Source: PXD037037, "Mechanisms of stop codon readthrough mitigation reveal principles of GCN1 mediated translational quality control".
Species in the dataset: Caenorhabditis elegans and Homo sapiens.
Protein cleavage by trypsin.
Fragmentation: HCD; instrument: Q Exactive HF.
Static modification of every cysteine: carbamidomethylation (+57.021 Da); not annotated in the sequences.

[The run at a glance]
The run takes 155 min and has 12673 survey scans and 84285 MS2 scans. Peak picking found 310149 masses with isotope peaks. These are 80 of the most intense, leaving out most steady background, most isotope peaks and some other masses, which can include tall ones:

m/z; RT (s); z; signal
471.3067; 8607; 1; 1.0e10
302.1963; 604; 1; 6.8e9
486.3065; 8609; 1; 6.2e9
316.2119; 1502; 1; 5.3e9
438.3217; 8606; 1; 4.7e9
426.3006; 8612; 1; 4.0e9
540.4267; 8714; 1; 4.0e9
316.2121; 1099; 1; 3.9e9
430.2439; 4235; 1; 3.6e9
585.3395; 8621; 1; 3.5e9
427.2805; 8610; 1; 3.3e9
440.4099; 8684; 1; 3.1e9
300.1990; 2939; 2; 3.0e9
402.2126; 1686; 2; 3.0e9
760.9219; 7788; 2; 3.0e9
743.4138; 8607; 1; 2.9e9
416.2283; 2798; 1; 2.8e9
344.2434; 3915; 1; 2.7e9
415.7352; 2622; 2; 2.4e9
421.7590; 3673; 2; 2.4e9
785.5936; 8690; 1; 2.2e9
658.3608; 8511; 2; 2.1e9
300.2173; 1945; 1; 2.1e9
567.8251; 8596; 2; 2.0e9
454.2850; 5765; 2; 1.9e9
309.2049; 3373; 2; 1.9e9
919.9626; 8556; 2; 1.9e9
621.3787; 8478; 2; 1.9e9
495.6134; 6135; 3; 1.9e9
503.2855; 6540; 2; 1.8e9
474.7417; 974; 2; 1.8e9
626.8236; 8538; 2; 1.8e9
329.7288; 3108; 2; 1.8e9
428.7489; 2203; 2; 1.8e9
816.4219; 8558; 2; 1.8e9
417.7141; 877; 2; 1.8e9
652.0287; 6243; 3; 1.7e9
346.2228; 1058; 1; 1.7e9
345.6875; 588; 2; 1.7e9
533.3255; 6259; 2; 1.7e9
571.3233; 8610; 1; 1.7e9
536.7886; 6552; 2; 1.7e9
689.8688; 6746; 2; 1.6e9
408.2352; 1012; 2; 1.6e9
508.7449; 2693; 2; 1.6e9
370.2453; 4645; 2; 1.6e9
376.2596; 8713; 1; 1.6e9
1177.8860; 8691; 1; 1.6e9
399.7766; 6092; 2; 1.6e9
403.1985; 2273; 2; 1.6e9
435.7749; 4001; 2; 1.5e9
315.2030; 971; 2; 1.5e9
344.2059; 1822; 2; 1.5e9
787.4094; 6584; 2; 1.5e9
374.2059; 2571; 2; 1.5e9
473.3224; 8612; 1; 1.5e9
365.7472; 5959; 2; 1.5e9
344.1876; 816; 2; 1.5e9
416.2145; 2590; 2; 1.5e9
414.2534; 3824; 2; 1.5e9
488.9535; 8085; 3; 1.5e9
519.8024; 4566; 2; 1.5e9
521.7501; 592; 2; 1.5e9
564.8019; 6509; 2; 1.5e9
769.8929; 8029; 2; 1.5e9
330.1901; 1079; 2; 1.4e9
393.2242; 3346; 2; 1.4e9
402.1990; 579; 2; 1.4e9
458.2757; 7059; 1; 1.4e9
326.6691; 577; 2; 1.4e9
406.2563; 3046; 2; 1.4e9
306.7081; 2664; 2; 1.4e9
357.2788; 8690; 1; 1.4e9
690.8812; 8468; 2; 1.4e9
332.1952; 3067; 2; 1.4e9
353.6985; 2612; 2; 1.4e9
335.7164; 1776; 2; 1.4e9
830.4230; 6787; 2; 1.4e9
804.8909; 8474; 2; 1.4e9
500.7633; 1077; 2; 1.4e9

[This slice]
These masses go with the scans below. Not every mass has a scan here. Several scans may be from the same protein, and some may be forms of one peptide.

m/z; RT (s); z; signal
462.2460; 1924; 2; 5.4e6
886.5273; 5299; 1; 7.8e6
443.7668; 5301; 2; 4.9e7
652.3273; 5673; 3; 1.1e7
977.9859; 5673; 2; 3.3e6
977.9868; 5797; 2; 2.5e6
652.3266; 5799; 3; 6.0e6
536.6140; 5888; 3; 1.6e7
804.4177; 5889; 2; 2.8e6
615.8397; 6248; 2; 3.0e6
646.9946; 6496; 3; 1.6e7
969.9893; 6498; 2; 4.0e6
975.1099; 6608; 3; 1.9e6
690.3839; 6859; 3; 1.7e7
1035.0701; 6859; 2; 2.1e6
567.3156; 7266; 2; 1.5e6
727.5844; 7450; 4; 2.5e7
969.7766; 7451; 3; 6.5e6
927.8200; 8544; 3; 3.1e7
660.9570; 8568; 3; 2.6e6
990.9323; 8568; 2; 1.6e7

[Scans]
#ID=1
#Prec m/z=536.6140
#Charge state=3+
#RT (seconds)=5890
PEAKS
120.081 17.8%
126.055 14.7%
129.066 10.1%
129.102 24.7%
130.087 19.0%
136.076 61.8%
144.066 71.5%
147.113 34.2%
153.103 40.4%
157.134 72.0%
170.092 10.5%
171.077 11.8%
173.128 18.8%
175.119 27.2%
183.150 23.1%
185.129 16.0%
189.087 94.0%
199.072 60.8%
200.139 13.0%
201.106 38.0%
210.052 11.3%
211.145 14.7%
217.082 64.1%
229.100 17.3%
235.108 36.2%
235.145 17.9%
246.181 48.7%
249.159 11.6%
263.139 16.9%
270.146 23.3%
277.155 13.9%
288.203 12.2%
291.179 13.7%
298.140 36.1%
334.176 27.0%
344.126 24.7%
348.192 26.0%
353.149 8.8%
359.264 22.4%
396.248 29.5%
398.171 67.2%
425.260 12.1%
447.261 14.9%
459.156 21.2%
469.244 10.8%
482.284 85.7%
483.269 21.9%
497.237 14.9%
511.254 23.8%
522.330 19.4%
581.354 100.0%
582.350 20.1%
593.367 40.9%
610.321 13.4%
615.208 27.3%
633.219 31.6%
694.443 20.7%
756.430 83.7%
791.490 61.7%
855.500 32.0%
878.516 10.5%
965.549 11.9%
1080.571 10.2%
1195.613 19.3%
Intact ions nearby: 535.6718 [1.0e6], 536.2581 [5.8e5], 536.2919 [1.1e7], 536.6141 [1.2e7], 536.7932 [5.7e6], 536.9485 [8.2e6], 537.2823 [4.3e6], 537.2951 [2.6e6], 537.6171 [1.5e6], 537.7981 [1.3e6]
Suggested sequence: ALPMDDSSPIVGHIR
Estimated probability: 0.99
Annotation:
  157.13 a2
  175.12 y1
  185.13 b2
  288.20 y2
  291.18 y5(2+)
  344.13 int(PMD)
  396.25 y7(2+)
  425.26 y3
  459.16 int(PMDD)
  482.28 y4
  581.35 y5
  633.22 int(PMDDSS)
  694.44 y6
  791.49 y7
  878.52 y8
  965.55 y9
  1080.57 y10
  1195.61 y11

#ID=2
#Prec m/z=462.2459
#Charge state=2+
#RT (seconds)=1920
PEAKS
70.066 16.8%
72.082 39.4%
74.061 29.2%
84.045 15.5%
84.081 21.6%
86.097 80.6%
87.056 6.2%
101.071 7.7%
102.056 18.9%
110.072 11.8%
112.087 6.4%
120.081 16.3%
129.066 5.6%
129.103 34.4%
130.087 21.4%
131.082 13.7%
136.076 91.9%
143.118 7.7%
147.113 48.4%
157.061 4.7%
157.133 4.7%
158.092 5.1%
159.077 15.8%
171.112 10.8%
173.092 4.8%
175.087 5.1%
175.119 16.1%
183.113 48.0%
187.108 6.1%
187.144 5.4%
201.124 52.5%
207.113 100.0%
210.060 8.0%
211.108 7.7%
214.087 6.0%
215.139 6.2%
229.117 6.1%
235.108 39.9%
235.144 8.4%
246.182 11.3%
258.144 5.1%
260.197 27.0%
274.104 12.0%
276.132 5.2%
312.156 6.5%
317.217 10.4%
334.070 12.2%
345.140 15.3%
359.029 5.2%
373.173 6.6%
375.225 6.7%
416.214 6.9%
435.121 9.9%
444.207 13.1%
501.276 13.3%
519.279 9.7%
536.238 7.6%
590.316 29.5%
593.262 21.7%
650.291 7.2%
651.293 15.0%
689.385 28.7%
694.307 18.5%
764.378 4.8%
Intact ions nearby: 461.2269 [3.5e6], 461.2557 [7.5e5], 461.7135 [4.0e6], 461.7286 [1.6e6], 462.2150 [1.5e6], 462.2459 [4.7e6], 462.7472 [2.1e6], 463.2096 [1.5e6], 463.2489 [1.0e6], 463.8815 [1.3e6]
Suggested sequence: SFVDSQLK
Estimated probability: 0.75
Annotation:
  72.08 imm(V)
  84.05 imm(Q-17)
  84.08 imm(K-17)
  86.10 imm(L/I)
  101.07 imm(Q)
  120.08 imm(F)
  129.10 y1-18
  130.09 y1-17
  147.11 y1
  207.11 a2
  235.11 b2
  260.20 y2
  444.21 int(DSQL)
  536.24 b5
  590.32 y5
  689.39 y6

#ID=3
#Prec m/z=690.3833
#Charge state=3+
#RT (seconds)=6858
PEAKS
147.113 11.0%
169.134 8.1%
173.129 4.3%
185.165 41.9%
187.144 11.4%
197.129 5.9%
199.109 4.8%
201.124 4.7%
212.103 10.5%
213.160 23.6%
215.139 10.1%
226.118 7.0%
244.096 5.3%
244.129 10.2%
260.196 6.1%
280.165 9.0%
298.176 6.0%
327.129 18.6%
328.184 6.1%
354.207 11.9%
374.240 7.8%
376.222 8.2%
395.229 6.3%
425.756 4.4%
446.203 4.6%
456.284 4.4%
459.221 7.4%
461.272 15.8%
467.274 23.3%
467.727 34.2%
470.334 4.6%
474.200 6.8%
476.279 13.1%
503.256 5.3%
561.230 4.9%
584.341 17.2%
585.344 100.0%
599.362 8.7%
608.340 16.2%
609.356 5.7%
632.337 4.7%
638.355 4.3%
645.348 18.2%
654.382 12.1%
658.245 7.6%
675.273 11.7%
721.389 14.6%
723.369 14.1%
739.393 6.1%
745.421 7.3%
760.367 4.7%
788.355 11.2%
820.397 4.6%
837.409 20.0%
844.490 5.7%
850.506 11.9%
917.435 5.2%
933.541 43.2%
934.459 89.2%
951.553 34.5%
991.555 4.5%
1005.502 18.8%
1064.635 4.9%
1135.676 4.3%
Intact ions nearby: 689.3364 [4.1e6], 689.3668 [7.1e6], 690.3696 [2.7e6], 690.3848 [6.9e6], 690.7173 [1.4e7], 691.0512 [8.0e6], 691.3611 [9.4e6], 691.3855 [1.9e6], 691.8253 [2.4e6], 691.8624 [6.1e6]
Suggested sequence: LVDKPTPVTLAPNDFSNIK
Estimated probability: 0.99
Annotation:
  147.11 y1
  169.13 int(PV-28)
  173.13 int(VT-28)
  185.17 a2
  187.14 int(TL-28)
  197.13 int(PV)
  199.11 int(PT)
  201.12 int(VT)
  212.10 int(PN)
  213.16 b2
  215.14 int(TL)
  244.13 int(DK)
  260.20 y2
  280.17 int(TPV-18)
  298.18 int(TPV)
  327.13 int(PND)
  328.18 b3
  374.24 y3
  376.22 b7(2+)
  395.23 int(PTPV)
  425.76 b8(2+)
  456.28 b4
  459.22 y8-17(2+)
  461.27 y4
  467.27 b9-18(2+)
  474.20 int(PNDF)
  476.28 b9(2+)
  503.26 y9(2+)
  561.23 int(PNDFS)
  608.34 y5
  609.36 int(PTPVTL)
  654.38 b6
  675.27 int(PNDFSN)
  723.37 y6
  837.41 y7
  850.51 b8
  917.44 y8-17
  933.54 b9-18
  934.46 y8
  951.55 b9
  1005.50 y9
  1064.64 b10
  1135.68 b11
Likely co-fragmented peptide: GDAFFVINSGQVK, 2+, precursor 691.36. Ions: y6 632.34, y7 745.42, y8 844.49, y9 991.56

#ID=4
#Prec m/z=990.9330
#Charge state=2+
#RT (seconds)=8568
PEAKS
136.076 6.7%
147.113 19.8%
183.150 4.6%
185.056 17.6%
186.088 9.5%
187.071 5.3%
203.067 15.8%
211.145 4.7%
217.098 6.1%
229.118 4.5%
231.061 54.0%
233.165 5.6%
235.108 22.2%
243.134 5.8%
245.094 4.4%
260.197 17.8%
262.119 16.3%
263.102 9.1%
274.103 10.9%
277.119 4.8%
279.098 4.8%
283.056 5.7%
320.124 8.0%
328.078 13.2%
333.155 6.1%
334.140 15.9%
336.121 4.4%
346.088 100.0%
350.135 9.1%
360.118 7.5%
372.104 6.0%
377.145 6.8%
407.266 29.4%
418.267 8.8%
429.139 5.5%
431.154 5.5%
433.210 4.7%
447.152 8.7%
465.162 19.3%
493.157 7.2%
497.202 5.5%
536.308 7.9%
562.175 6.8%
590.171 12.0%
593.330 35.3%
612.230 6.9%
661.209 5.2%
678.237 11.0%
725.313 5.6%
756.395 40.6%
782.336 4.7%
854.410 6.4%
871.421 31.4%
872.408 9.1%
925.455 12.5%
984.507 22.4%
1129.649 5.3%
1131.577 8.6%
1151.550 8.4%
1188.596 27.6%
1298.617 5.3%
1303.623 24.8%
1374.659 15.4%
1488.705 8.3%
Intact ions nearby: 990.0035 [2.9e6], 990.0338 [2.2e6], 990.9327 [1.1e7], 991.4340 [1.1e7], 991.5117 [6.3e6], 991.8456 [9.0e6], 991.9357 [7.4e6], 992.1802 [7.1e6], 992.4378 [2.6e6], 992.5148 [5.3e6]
Suggested sequence: DDDFNADGFIDYGEFLK
Estimated probability: 0.99
Annotation:
  136.08 imm(Y)
  147.11 y1
  186.09 int(NA)
  187.07 int(AD)
  203.07 a2
  229.12 int(ID)
  231.06 b2
  235.11 int(DF-28)
  260.20 y2
  263.10 int(DF)
  277.12 int(EF)
  279.10 int(DY)
  320.12 int(DGF)
  328.08 b3-18
  334.14 int(GEF)
  336.12 int(DYG)
  346.09 b3
  350.14 int(YGE)
  377.15 int(DFN)
  407.27 y3
  433.21 int(DGFI)
  465.16 a4
  493.16 b4
  497.20 int(YGEF)
  536.31 y4
  590.17 b5-17
  593.33 y5
  661.21 b6-17
  678.24 b6
  756.40 y6
  871.42 y7
  984.51 y8
  1131.58 y9
  1188.60 y10
  1303.62 y11
  1374.66 y12
  1488.71 y13
Likely co-fragmented peptide: NFAAIHAEAPEFVEMSVEQEILVTGIK, 3+, precursor 991.51. Ions: b2 262.12, b3 333.16, y4 418.27, b9 925.46, y10 1129.65, b11 1151.55, b12 1298.62

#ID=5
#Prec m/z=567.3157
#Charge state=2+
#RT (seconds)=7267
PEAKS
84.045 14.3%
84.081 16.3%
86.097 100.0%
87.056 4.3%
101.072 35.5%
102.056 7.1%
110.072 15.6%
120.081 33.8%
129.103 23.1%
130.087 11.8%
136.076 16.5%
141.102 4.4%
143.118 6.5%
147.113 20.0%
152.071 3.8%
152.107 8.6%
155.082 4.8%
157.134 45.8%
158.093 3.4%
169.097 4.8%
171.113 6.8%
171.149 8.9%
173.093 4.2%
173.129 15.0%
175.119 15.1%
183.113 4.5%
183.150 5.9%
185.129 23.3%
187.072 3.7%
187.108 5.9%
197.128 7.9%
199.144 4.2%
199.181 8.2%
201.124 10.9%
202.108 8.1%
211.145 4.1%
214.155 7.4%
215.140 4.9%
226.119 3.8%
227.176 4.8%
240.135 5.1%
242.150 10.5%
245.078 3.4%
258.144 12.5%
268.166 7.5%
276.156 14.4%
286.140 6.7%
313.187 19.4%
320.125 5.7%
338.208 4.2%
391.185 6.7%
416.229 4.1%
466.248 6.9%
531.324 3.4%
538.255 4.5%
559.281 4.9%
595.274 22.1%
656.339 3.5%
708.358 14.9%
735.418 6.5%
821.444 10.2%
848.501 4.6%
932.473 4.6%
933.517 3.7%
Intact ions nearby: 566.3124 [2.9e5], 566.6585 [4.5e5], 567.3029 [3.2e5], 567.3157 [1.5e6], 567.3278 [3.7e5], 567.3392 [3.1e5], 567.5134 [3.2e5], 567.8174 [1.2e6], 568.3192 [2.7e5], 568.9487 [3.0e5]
Suggested sequence: ALQLLGFDEK
Estimated probability: 0.99
Annotation:
  84.05 imm(E-18)
  84.08 imm(K-17)
  86.10 imm(L/I)
  101.07 imm(Q)
  102.06 imm(E)
  120.08 imm(F)
  129.10 y1-18
  130.09 y1-17
  143.12 int(LG-28)
  147.11 y1
  157.13 a2
  171.11 int(LG)
  185.13 b2
  199.18 int(LL-28)
  214.16 int(LQ-28)
  227.18 int(LL)
  242.15 int(LQ)
  245.08 int(DE)
  258.14 y2-18
  276.16 y2
  313.19 b3
  320.13 int(GFD)
  391.19 y3
  466.25 y8-18(2+)
  538.26 y4
  595.27 y5
  708.36 y6
  821.44 y7
  932.47 y8-17

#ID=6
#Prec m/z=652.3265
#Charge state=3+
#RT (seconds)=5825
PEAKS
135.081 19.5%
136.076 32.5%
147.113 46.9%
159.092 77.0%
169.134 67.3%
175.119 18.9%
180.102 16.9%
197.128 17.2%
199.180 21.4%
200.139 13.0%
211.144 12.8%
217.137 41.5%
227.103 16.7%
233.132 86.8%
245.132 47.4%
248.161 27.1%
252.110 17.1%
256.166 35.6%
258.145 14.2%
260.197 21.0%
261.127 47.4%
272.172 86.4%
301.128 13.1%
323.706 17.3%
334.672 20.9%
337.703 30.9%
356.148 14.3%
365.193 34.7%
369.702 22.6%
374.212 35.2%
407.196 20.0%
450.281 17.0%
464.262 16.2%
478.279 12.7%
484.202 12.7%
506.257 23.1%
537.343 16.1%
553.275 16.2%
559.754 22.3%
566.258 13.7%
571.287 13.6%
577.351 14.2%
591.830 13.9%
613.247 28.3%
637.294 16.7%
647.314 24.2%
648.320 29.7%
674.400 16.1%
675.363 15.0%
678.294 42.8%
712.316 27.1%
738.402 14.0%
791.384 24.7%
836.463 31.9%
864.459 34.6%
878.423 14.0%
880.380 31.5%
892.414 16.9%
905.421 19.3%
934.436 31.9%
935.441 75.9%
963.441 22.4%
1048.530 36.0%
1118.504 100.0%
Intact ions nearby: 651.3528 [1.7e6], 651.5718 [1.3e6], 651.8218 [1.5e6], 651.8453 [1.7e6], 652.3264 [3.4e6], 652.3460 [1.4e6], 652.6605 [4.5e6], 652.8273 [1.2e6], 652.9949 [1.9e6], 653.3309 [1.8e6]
Suggested sequence: M[Oxidation]LILNHVPEEQEVMEK
Estimated probability: 0.99
Annotation:
  147.11 y1
  197.13 b2-64
  233.13 a2
  258.15 y2-18
  261.13 b2
  356.15 int(PEE)
  365.19 int(LNH)
  369.70 b6(2+)
  374.21 b3
  407.20 y3
  464.26 int(LNHV)
  478.28 int(ILNH)
  484.20 int(PEEQ)
  537.34 b5-64
  559.75 y9(2+)
  613.25 int(PEEQE)
  674.40 b6-64
  712.32 int(PEEQEV)
  738.40 b6
  791.38 y13(2+)
  892.41 y7
  1118.50 y9

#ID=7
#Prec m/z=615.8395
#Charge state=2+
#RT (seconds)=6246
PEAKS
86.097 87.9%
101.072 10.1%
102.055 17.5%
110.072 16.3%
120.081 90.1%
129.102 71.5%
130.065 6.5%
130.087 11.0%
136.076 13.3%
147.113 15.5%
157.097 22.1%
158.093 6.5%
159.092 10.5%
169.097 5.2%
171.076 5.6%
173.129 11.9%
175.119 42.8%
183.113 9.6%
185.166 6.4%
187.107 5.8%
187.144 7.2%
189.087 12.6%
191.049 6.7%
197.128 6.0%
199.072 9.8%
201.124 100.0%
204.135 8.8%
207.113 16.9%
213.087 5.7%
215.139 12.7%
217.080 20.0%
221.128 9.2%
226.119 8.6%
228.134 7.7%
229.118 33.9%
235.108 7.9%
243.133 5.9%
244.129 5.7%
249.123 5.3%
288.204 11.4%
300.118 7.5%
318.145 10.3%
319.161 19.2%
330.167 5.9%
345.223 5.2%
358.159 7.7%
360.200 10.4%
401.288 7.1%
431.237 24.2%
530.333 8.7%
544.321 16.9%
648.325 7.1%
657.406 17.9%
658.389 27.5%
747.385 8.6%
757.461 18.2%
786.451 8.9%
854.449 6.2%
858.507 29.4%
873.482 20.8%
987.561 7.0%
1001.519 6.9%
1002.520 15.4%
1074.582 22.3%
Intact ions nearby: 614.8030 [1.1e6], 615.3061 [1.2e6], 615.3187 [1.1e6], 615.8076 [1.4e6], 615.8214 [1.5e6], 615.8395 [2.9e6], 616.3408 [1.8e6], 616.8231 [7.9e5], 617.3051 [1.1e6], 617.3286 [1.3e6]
Suggested sequence: GVSETVQEIIR
Estimated probability: 0.99
Annotation:
  86.10 imm(L/I)
  101.07 imm(Q)
  102.06 imm(E)
  129.10 a2
  157.10 b2
  158.09 y1-17
  175.12 y1
  226.12 b3-18
  244.13 b3
  288.20 y2
  330.17 int(ETV)
  401.29 y3
  530.33 y4
  658.39 y5
  757.46 y6
  858.51 y7
  987.56 y8
  1074.58 y9
Likely co-fragmented peptide: DLESELIAGQR, 2+, precursor 615.82. Ions: b2 229.12, y3 360.20, y4 431.24, y5 544.32, y6 657.41, y7 786.45, y8 873.48, y9 1002.52

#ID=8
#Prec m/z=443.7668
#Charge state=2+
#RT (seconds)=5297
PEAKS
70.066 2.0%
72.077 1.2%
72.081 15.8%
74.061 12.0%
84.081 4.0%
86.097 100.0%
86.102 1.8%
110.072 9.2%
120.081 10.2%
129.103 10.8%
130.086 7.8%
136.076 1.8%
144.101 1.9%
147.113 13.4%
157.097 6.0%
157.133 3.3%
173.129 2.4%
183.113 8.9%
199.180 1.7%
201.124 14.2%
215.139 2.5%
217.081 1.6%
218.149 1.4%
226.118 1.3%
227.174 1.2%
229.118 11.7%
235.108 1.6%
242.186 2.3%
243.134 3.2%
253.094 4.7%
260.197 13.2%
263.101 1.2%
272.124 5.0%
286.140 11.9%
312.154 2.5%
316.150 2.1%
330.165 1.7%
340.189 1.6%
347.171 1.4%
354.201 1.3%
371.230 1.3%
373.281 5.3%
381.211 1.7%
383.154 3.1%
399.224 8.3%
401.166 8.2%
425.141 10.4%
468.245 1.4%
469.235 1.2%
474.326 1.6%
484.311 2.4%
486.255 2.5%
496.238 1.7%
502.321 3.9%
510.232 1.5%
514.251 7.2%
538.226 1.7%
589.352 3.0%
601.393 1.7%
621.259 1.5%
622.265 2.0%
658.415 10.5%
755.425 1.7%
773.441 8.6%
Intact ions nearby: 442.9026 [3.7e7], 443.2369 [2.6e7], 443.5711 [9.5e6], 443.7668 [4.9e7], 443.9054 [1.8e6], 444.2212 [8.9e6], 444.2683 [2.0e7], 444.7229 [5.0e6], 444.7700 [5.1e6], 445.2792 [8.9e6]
Suggested sequence: LDGVELIK
Estimated probability: 0.99
Annotation:
  72.08 imm(V)
  84.08 imm(K-17)
  86.10 imm(L/I)
  129.10 y1-18
  130.09 y1-17
  147.11 y1
  157.10 int(GV)
  199.18 int(LI-28)
  201.12 a2
  215.14 int(EL-28)
  227.17 int(LI)
  229.12 b2
  242.19 y2-18
  243.13 int(EL)
  260.20 y2
  272.12 int(DGV)
  286.14 b3
  373.28 y3
  399.22 int(GVEL)
  401.17 int(DGVE)
  484.31 y4-18
  486.26 a5
  496.24 b5-18
  502.32 y4
  514.25 b5
  601.39 y5
  658.42 y6
  755.43 y7-18
  773.44 y7

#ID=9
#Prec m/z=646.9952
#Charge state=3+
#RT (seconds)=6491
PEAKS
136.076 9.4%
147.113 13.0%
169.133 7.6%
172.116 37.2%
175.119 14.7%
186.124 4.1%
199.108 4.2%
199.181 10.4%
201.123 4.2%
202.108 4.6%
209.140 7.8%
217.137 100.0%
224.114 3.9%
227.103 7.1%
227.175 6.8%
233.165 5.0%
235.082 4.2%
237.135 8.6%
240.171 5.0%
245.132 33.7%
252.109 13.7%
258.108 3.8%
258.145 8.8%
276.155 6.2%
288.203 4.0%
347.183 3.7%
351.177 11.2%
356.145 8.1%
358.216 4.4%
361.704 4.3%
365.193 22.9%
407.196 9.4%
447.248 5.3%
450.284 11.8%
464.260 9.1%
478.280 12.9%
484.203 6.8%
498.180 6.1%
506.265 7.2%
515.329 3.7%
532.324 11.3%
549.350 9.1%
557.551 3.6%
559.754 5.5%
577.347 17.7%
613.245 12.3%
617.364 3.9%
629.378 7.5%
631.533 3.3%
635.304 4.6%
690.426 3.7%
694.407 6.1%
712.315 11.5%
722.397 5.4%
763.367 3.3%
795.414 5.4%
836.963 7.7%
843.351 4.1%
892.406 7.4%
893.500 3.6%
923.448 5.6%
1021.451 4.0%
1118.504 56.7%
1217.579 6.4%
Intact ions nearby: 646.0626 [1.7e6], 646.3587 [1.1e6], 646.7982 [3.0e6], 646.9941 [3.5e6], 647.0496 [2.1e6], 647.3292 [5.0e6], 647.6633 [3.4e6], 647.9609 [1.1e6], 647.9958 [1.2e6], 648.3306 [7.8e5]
Compared with scan 6, the neutral mass is about 15.99 Da lighter. Shared peaks include that scan's y1, y3, y7, y9 and y9(2+). Moved by the same mass, divided by the ion's charge: that scan's b2 to 245.13, b3 to 358.22, b6 to 722.40, b6(2+) to 361.70.
Suggested sequence: MLILNHVPEEQEVMEK
Estimated probability: 0.99
Annotation:
  147.11 y1
  199.11 int(PE-28)
  199.18 int(LI-28)
  209.14 int(HV-28)
  217.14 a2
  224.11 int(NH-28)
  227.10 int(PE)
  227.18 int(LI)
  237.14 int(HV)
  245.13 b2
  252.11 int(NH)
  258.11 int(EQ)
  258.15 y2-18
  276.16 y2
  351.18 int(NHV)
  356.15 int(PEE)
  358.22 b3
  361.70 b6(2+)
  365.19 int(LNH)
  407.20 y3
  464.26 int(LNHV)
  478.28 int(ILNH)
  484.20 int(PEEQ)
  506.27 y4
  559.75 y9(2+)
  613.25 int(PEEQE)
  635.30 y5
  694.41 a6
  712.32 int(PEEQEV)
  722.40 b6
  763.37 y6
  892.41 y7
  1021.45 y8
  1118.50 y9
  1217.58 y10

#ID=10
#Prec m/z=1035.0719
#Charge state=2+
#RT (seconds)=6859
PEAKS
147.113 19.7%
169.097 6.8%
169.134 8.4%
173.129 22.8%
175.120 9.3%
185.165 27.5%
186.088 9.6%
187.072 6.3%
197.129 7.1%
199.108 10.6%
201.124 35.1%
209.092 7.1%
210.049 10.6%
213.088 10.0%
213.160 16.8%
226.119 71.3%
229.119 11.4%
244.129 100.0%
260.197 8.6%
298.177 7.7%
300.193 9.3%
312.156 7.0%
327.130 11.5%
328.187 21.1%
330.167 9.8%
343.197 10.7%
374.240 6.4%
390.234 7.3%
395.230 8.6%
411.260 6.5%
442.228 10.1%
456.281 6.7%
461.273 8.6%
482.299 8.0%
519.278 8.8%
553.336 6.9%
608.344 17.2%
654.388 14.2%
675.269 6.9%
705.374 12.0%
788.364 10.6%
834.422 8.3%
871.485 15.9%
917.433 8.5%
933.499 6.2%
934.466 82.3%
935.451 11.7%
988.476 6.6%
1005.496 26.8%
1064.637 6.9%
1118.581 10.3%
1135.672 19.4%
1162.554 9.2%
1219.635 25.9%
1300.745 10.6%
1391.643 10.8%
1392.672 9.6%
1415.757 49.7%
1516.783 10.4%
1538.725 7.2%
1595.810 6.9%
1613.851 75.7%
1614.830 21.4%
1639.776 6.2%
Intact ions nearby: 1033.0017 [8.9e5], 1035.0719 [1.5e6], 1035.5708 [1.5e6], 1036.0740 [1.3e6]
The same neutral mass as scan 3, at another charge and at about the same time. The peaks in common include that scan's b11, y1, y2, y3, y4, y5, y8 and y9.
Suggested sequence: LVDKPTPVTLAPNDFSNIK
Estimated probability: 0.99
Annotation:
  147.11 y1
  169.10 int(AP)
  169.13 int(PV-28)
  173.13 int(VT-28)
  185.17 a2
  197.13 int(PV)
  199.11 int(PT)
  201.12 int(VT)
  213.16 b2
  244.13 int(DK)
  260.20 y2
  298.18 int(TPV)
  300.19 a3
  327.13 int(PND)
  328.19 b3
  343.20 int(VDK)
  374.24 y3
  395.23 int(PTPV)
  411.26 int(PVTL)
  442.23 int(DKPT)
  456.28 b4
  461.27 y4
  482.30 int(PVTLA)
  553.34 b5
  608.34 y5
  654.39 b6
  871.49 y16(2+)
  917.43 y8-17
  934.47 y8
  988.48 y9-17
  1005.50 y9
  1064.64 b10
  1118.58 y10
  1135.67 b11
  1219.64 y11
  1415.76 y13
  1613.85 y15

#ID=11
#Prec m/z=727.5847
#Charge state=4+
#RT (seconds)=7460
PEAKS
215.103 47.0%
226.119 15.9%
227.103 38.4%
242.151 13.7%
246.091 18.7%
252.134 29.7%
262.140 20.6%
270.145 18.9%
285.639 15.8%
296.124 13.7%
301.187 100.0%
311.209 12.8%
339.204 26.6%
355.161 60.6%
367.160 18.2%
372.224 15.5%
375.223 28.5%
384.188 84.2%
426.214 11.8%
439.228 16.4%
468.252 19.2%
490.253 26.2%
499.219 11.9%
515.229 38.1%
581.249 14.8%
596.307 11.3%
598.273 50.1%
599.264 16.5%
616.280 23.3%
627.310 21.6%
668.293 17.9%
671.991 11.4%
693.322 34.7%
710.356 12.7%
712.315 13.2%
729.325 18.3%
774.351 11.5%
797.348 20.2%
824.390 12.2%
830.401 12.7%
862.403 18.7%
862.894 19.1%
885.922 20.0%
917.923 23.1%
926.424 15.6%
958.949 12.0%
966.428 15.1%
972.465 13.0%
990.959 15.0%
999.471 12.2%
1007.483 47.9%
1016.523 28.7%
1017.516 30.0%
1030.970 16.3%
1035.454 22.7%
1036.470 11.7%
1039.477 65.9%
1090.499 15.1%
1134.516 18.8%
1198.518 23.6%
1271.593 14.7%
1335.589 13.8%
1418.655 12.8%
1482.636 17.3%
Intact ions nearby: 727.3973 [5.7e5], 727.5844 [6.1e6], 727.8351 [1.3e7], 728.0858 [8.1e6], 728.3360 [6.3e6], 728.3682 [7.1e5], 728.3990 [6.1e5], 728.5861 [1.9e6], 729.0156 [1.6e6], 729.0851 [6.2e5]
Suggested sequence: VDPTANMTPEQLQFHYFNM[Oxidation]HDLDK
Estimated probability: 0.99
Annotation:
  215.10 b2
  252.13 int(PTA-18)
  262.14 y2
  270.15 int(PTA)
  355.16 int(PEQ)
  375.22 y3
  384.19 int(PTAN)
  490.25 y4
  515.23 int(PTANM)
  581.25 b6-17
  596.31 int(PEQLQ)
  598.27 b6
  616.28 int(PTANMT)
  627.31 y5
  668.29 y10(2+)
  693.32 y16(3+)
  729.33 b7
  774.35 y6
  797.35 y12-17(2+)
  824.39 y7-64
  830.40 y13-64(2+)
  862.40 y13(2+)
  917.92 y14-17(2+)
  926.42 y14(2+)
  958.95 y15-64(2+)
  990.96 y15(2+)
  1007.48 y16-64(2+)
  1030.97 y16-17(2+)
  1035.45 y8
  1039.48 y16(2+)
  1134.52 y9-64
  1198.52 y9
  1335.59 y10
  1418.66 y11-64
  1482.64 y11

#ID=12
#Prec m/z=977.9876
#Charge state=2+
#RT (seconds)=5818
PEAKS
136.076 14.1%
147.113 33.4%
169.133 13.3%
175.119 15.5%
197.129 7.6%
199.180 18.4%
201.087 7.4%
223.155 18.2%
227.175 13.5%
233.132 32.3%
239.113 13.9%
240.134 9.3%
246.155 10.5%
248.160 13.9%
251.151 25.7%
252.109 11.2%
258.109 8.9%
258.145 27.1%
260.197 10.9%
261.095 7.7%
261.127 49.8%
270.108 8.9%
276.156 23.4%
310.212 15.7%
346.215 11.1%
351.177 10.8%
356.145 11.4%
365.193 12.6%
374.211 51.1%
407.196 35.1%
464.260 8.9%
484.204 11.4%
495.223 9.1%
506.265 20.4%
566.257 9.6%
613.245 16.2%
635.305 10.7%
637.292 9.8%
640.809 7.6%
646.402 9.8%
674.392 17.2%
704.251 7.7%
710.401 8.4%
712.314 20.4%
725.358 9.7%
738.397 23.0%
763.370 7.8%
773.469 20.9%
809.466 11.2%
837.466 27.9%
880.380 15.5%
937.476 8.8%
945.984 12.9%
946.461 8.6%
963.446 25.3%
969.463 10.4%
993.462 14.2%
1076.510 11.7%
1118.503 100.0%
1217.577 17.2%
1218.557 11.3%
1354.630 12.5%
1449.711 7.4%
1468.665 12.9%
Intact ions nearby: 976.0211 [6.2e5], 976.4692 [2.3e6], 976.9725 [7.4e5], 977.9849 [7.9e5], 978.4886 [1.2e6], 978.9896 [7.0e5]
Same neutral mass as scan 6, at another charge and at about the same time. Shared peaks include scan 6's b2, b3, b6, y1, y3 and y9.
Suggested sequence: M[Oxidation]LILNHVPEEQEVMEK
Estimated probability: 0.99
Annotation:
  147.11 y1
  197.13 b2-64
  199.18 int(LI-28)
  227.18 int(LI)
  233.13 a2
  252.11 int(NH)
  258.11 int(EQ)
  258.15 y2-18
  261.13 b2
  276.16 y2
  310.21 b3-64
  346.22 a3
  351.18 int(NHV)
  356.15 int(PEE)
  365.19 int(LNH)
  374.21 b3
  407.20 y3
  464.26 int(LNHV)
  484.20 int(PEEQ)
  506.27 y4
  613.25 int(PEEQE)
  635.31 y5
  710.40 a6
  712.31 int(PEEQEV)
  725.36 b12(2+)
  738.40 b6
  763.37 y6
  773.47 b7-64
  809.47 a7
  837.47 b7
  945.98 precursor-64(2+)
  969.46 precursor-17(2+)
  1118.50 y9
  1217.58 y10
  1354.63 y11
  1449.71 b12
  1468.67 y12

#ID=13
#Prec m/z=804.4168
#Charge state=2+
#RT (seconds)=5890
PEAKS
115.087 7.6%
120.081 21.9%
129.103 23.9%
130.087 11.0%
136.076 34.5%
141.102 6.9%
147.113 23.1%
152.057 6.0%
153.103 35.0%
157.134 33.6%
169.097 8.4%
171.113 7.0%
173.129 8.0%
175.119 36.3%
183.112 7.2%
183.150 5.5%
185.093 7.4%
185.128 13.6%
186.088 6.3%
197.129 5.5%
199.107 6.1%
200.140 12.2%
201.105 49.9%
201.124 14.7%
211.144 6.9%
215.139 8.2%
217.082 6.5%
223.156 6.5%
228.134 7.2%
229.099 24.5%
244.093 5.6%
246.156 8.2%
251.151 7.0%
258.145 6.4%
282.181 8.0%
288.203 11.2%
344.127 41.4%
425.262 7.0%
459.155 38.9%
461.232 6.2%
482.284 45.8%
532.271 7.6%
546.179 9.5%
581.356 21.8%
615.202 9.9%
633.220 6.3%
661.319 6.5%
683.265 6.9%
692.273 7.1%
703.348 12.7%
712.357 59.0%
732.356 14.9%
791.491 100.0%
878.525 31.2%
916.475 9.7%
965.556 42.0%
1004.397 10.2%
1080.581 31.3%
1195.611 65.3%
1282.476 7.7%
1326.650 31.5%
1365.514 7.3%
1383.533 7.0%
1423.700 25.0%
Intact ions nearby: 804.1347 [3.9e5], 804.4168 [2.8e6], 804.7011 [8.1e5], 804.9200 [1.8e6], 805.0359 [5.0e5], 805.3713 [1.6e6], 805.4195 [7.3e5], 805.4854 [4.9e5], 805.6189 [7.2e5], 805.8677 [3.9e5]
Same neutral mass as scan 1, in a different charge state and at about the same time. The peaks in common include scan 1's y3, y4, y5, y7, y8, y9, y10 and y11.
Suggested sequence: ALPMDDSSPIVGHIR
Estimated probability: 0.99
Annotation:
  157.13 a2
  175.12 y1
  183.15 int(LP-28)
  185.09 int(SP)
  185.13 b2
  201.11 int(PM-28)
  211.14 int(LP)
  223.16 int(HI-28)
  229.10 int(PM)
  251.15 int(HI)
  282.18 b3
  288.20 y2
  344.13 int(PMD)
  425.26 y3
  459.16 int(PMDD)
  482.28 y4
  581.36 y5
  633.22 int(PMDDSS)
  703.35 y13-18(2+)
  712.36 y13(2+)
  791.49 y7
  878.53 y8
  965.56 y9
  1080.58 y10
  1195.61 y11
  1326.65 y12
  1423.70 y13
Likely co-fragmented peptide: ADDENRSSEYDTLLAAEANAEK, 3+, precursor 804.70. Ions: y1 147.11, y5 532.27, y6 661.32, y7 732.36, y9 916.48, b9 1004.40, b11 1282.48, b12 1383.53

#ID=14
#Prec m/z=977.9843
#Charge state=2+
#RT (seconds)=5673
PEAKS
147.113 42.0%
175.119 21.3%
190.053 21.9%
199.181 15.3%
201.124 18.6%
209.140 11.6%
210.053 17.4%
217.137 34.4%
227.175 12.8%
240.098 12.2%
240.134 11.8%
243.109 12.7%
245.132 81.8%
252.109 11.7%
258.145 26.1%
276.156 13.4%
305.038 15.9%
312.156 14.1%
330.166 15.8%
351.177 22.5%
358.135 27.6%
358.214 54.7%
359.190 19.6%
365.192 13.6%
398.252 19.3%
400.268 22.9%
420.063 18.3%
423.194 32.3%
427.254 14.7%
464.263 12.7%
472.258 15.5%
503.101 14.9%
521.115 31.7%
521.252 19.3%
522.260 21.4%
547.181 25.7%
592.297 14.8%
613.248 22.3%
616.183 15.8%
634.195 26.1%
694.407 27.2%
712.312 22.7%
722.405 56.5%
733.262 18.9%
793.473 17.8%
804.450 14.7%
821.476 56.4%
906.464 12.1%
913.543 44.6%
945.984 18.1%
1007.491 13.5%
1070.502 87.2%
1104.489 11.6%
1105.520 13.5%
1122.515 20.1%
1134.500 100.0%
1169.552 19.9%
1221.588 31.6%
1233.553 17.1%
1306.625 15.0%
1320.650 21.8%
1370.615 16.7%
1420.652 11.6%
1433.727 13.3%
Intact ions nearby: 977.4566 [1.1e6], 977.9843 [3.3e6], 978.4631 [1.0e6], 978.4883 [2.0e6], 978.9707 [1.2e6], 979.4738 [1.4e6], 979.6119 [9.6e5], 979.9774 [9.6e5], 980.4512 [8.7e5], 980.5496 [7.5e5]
Relative to scan 9, the neutral mass is about 15.99 Da heavier. Shared peaks include that scan's b2, b3, b6, y1 and y2. Shifted by that mass: that scan's y3 to 423.19, y4 to 522.26, y9 to 1134.50, y10 to 1233.55.
Suggested sequence: MLILNHVPEEQEVM[Oxidation]EK
Estimated probability: 0.99
Annotation:
  147.11 y1
  217.14 a2
  245.13 b2
  258.15 y2-18
  276.16 y2
  351.18 int(NHV)
  358.21 b3
  359.19 y3-64
  365.19 int(LNH)
  423.19 y3
  464.26 int(LNHV)
  522.26 y4
  613.25 int(PEEQE)
  694.41 a6
  712.31 int(PEEQEV)
  722.41 b6
  793.47 a7
  804.45 b7-17
  821.48 b7
  945.98 precursor-64(2+)
  1070.50 y9-64
  1134.50 y9
  1233.55 y10
  1306.63 y11-64
  1370.62 y11
  1433.73 b12

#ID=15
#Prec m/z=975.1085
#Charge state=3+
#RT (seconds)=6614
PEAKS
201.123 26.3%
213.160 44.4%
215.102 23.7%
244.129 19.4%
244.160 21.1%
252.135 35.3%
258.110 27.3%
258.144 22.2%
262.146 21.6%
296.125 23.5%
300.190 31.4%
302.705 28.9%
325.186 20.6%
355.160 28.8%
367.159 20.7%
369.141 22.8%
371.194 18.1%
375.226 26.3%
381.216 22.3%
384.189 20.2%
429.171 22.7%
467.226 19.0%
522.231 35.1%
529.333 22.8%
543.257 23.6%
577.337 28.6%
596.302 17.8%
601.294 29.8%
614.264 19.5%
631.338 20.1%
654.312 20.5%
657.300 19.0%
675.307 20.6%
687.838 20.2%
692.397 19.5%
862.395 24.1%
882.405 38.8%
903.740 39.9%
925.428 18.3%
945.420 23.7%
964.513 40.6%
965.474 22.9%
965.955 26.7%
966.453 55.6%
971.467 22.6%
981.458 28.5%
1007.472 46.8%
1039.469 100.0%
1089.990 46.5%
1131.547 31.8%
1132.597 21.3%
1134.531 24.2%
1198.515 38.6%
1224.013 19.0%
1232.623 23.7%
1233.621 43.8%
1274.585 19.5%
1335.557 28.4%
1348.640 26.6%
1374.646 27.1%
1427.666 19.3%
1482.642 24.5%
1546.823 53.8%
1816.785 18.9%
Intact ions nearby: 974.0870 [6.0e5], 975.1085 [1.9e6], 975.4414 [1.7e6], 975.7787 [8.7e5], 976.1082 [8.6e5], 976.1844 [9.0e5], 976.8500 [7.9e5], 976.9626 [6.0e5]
Relative to scan 11, this peptide measures about 15.99 Da heavier. Recurring here: that scan's b2, y3, y9, y11, y13(2+) and y16(2+).
Suggested sequence: VDPTANM[Oxidation]TPEQLQFHYFNM[Oxidation]HDLDK
Estimated probability: 0.90
Annotation:
  215.10 b2
  244.13 y2-18
  375.23 y3
  862.40 y13(2+)
  903.74 y22(3+)
  1007.47 y16-64(2+)
  1039.47 y16(2+)
  1089.99 y17(2+)
  1198.52 y9
  1335.56 y10
  1482.64 y11

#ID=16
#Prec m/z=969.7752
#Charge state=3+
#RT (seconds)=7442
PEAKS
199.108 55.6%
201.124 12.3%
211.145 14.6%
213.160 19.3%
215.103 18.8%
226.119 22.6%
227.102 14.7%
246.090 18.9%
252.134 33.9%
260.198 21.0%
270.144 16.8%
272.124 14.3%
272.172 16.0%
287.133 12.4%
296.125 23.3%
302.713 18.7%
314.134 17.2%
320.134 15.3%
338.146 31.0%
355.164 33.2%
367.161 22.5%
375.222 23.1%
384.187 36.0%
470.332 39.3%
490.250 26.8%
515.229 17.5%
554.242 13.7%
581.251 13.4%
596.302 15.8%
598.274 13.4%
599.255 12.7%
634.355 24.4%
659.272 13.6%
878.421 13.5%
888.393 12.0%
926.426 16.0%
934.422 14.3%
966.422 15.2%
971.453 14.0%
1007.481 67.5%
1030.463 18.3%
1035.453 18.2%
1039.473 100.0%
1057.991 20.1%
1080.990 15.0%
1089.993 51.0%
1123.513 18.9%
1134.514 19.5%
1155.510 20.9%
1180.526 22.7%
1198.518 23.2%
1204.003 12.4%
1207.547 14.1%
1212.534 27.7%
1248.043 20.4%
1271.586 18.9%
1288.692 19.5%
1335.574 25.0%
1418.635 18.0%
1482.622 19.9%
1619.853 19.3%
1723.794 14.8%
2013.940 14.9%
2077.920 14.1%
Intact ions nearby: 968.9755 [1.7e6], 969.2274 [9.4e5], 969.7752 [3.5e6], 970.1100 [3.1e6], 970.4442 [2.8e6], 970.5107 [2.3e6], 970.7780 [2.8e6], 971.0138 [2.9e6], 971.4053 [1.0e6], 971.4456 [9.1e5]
Same neutral mass as scan 11, at another charge and at about the same time. Recurring here: that scan's y3, y4, y8, y9, y10, y11, y14(2+) and y16(2+).
Suggested sequence: VDPTANMTPEQLQFHYFNM[Oxidation]HDLDK
Estimated probability: 0.99
Annotation:
  215.10 b2
  252.13 int(PTA-18)
  270.14 int(PTA)
  287.13 int(TAN)
  296.13 int(DPT-18)
  314.13 int(DPT)
  375.22 y3
  384.19 int(PTAN)
  490.25 y4
  515.23 int(PTANM)
  581.25 b6-17
  596.30 int(PEQLQ)
  598.27 b6
  888.39 y7
  926.43 y14(2+)
  971.45 y8-64
  1030.46 y16-18(2+)
  1035.45 y8
  1039.47 y16(2+)
  1057.99 y17-64(2+)
  1080.99 y17-18(2+)
  1089.99 y17(2+)
  1123.51 y18-64(2+)
  1134.51 y9-64
  1155.51 y18(2+)
  1180.53 y9-18
  1198.52 y9
  1212.53 y19(2+)
  1248.04 y20(2+)
  1335.57 y10
  1418.64 y11-64
  1482.62 y11
  1723.79 y13
  2013.94 y16-64
  2077.92 y16

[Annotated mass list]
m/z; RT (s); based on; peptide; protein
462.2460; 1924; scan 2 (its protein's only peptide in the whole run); SFVDSQLK (uncertain); DUF19 domain-containing protein (D5MCS6), if the peptide is right (rests on one peptide)
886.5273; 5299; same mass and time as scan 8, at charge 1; LDGVELIK; EF-hand domain-containing protein (Q20796)
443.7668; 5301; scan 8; LDGVELIK; EF-hand domain-containing protein (Q20796)
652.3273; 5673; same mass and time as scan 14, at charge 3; MLILNHVPEEQEVM[Oxidation]EK; spp-13
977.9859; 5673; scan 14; MLILNHVPEEQEVM[Oxidation]EK; spp-13
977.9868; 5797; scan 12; M[Oxidation]LILNHVPEEQEVMEK; spp-13
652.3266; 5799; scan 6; M[Oxidation]LILNHVPEEQEVMEK; spp-13
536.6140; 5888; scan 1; ALPMDDSSPIVGHIR; copb-1
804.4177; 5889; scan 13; ALPMDDSSPIVGHIR; copb-1
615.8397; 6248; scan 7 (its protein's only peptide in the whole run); GVSETVQEIIR; nssp-84 (rests on one peptide)
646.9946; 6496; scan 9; MLILNHVPEEQEVMEK; spp-13
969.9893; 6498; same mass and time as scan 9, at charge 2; MLILNHVPEEQEVMEK; spp-13
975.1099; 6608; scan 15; VDPTANM[Oxidation]TPEQLQFHYFNM[Oxidation]HDLDK; EF-hand domain-containing protein (Q20796)
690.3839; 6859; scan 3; LVDKPTPVTLAPNDFSNIK; copb-1
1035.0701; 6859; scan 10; LVDKPTPVTLAPNDFSNIK; copb-1
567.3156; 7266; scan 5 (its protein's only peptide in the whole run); ALQLLGFDEK; Hum-2 (Q17383) (rests on one peptide)
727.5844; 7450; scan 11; VDPTANMTPEQLQFHYFNM[Oxidation]HDLDK; EF-hand domain-containing protein (Q20796)
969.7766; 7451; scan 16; VDPTANMTPEQLQFHYFNM[Oxidation]HDLDK; EF-hand domain-containing protein (Q20796)
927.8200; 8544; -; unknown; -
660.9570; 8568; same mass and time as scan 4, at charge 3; DDDFNADGFIDYGEFLK; EF-hand domain-containing protein (Q20796)
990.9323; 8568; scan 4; DDDFNADGFIDYGEFLK; EF-hand domain-containing protein (Q20796)

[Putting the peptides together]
- Scans 1, 3, 10 and 13: 2 peptides of Coatomer subunit beta (copb-1, Q9TYL9). These scans cover residues 777-795 and 923-937 of its 971 residues.
- Scans 4, 8, 11, 15 and 16: 3 peptides of EF-hand domain-containing protein (CELE_F55A11.1, Q20796). These scans cover residues 69-92, 96-103 and 147-163 of its 186 residues.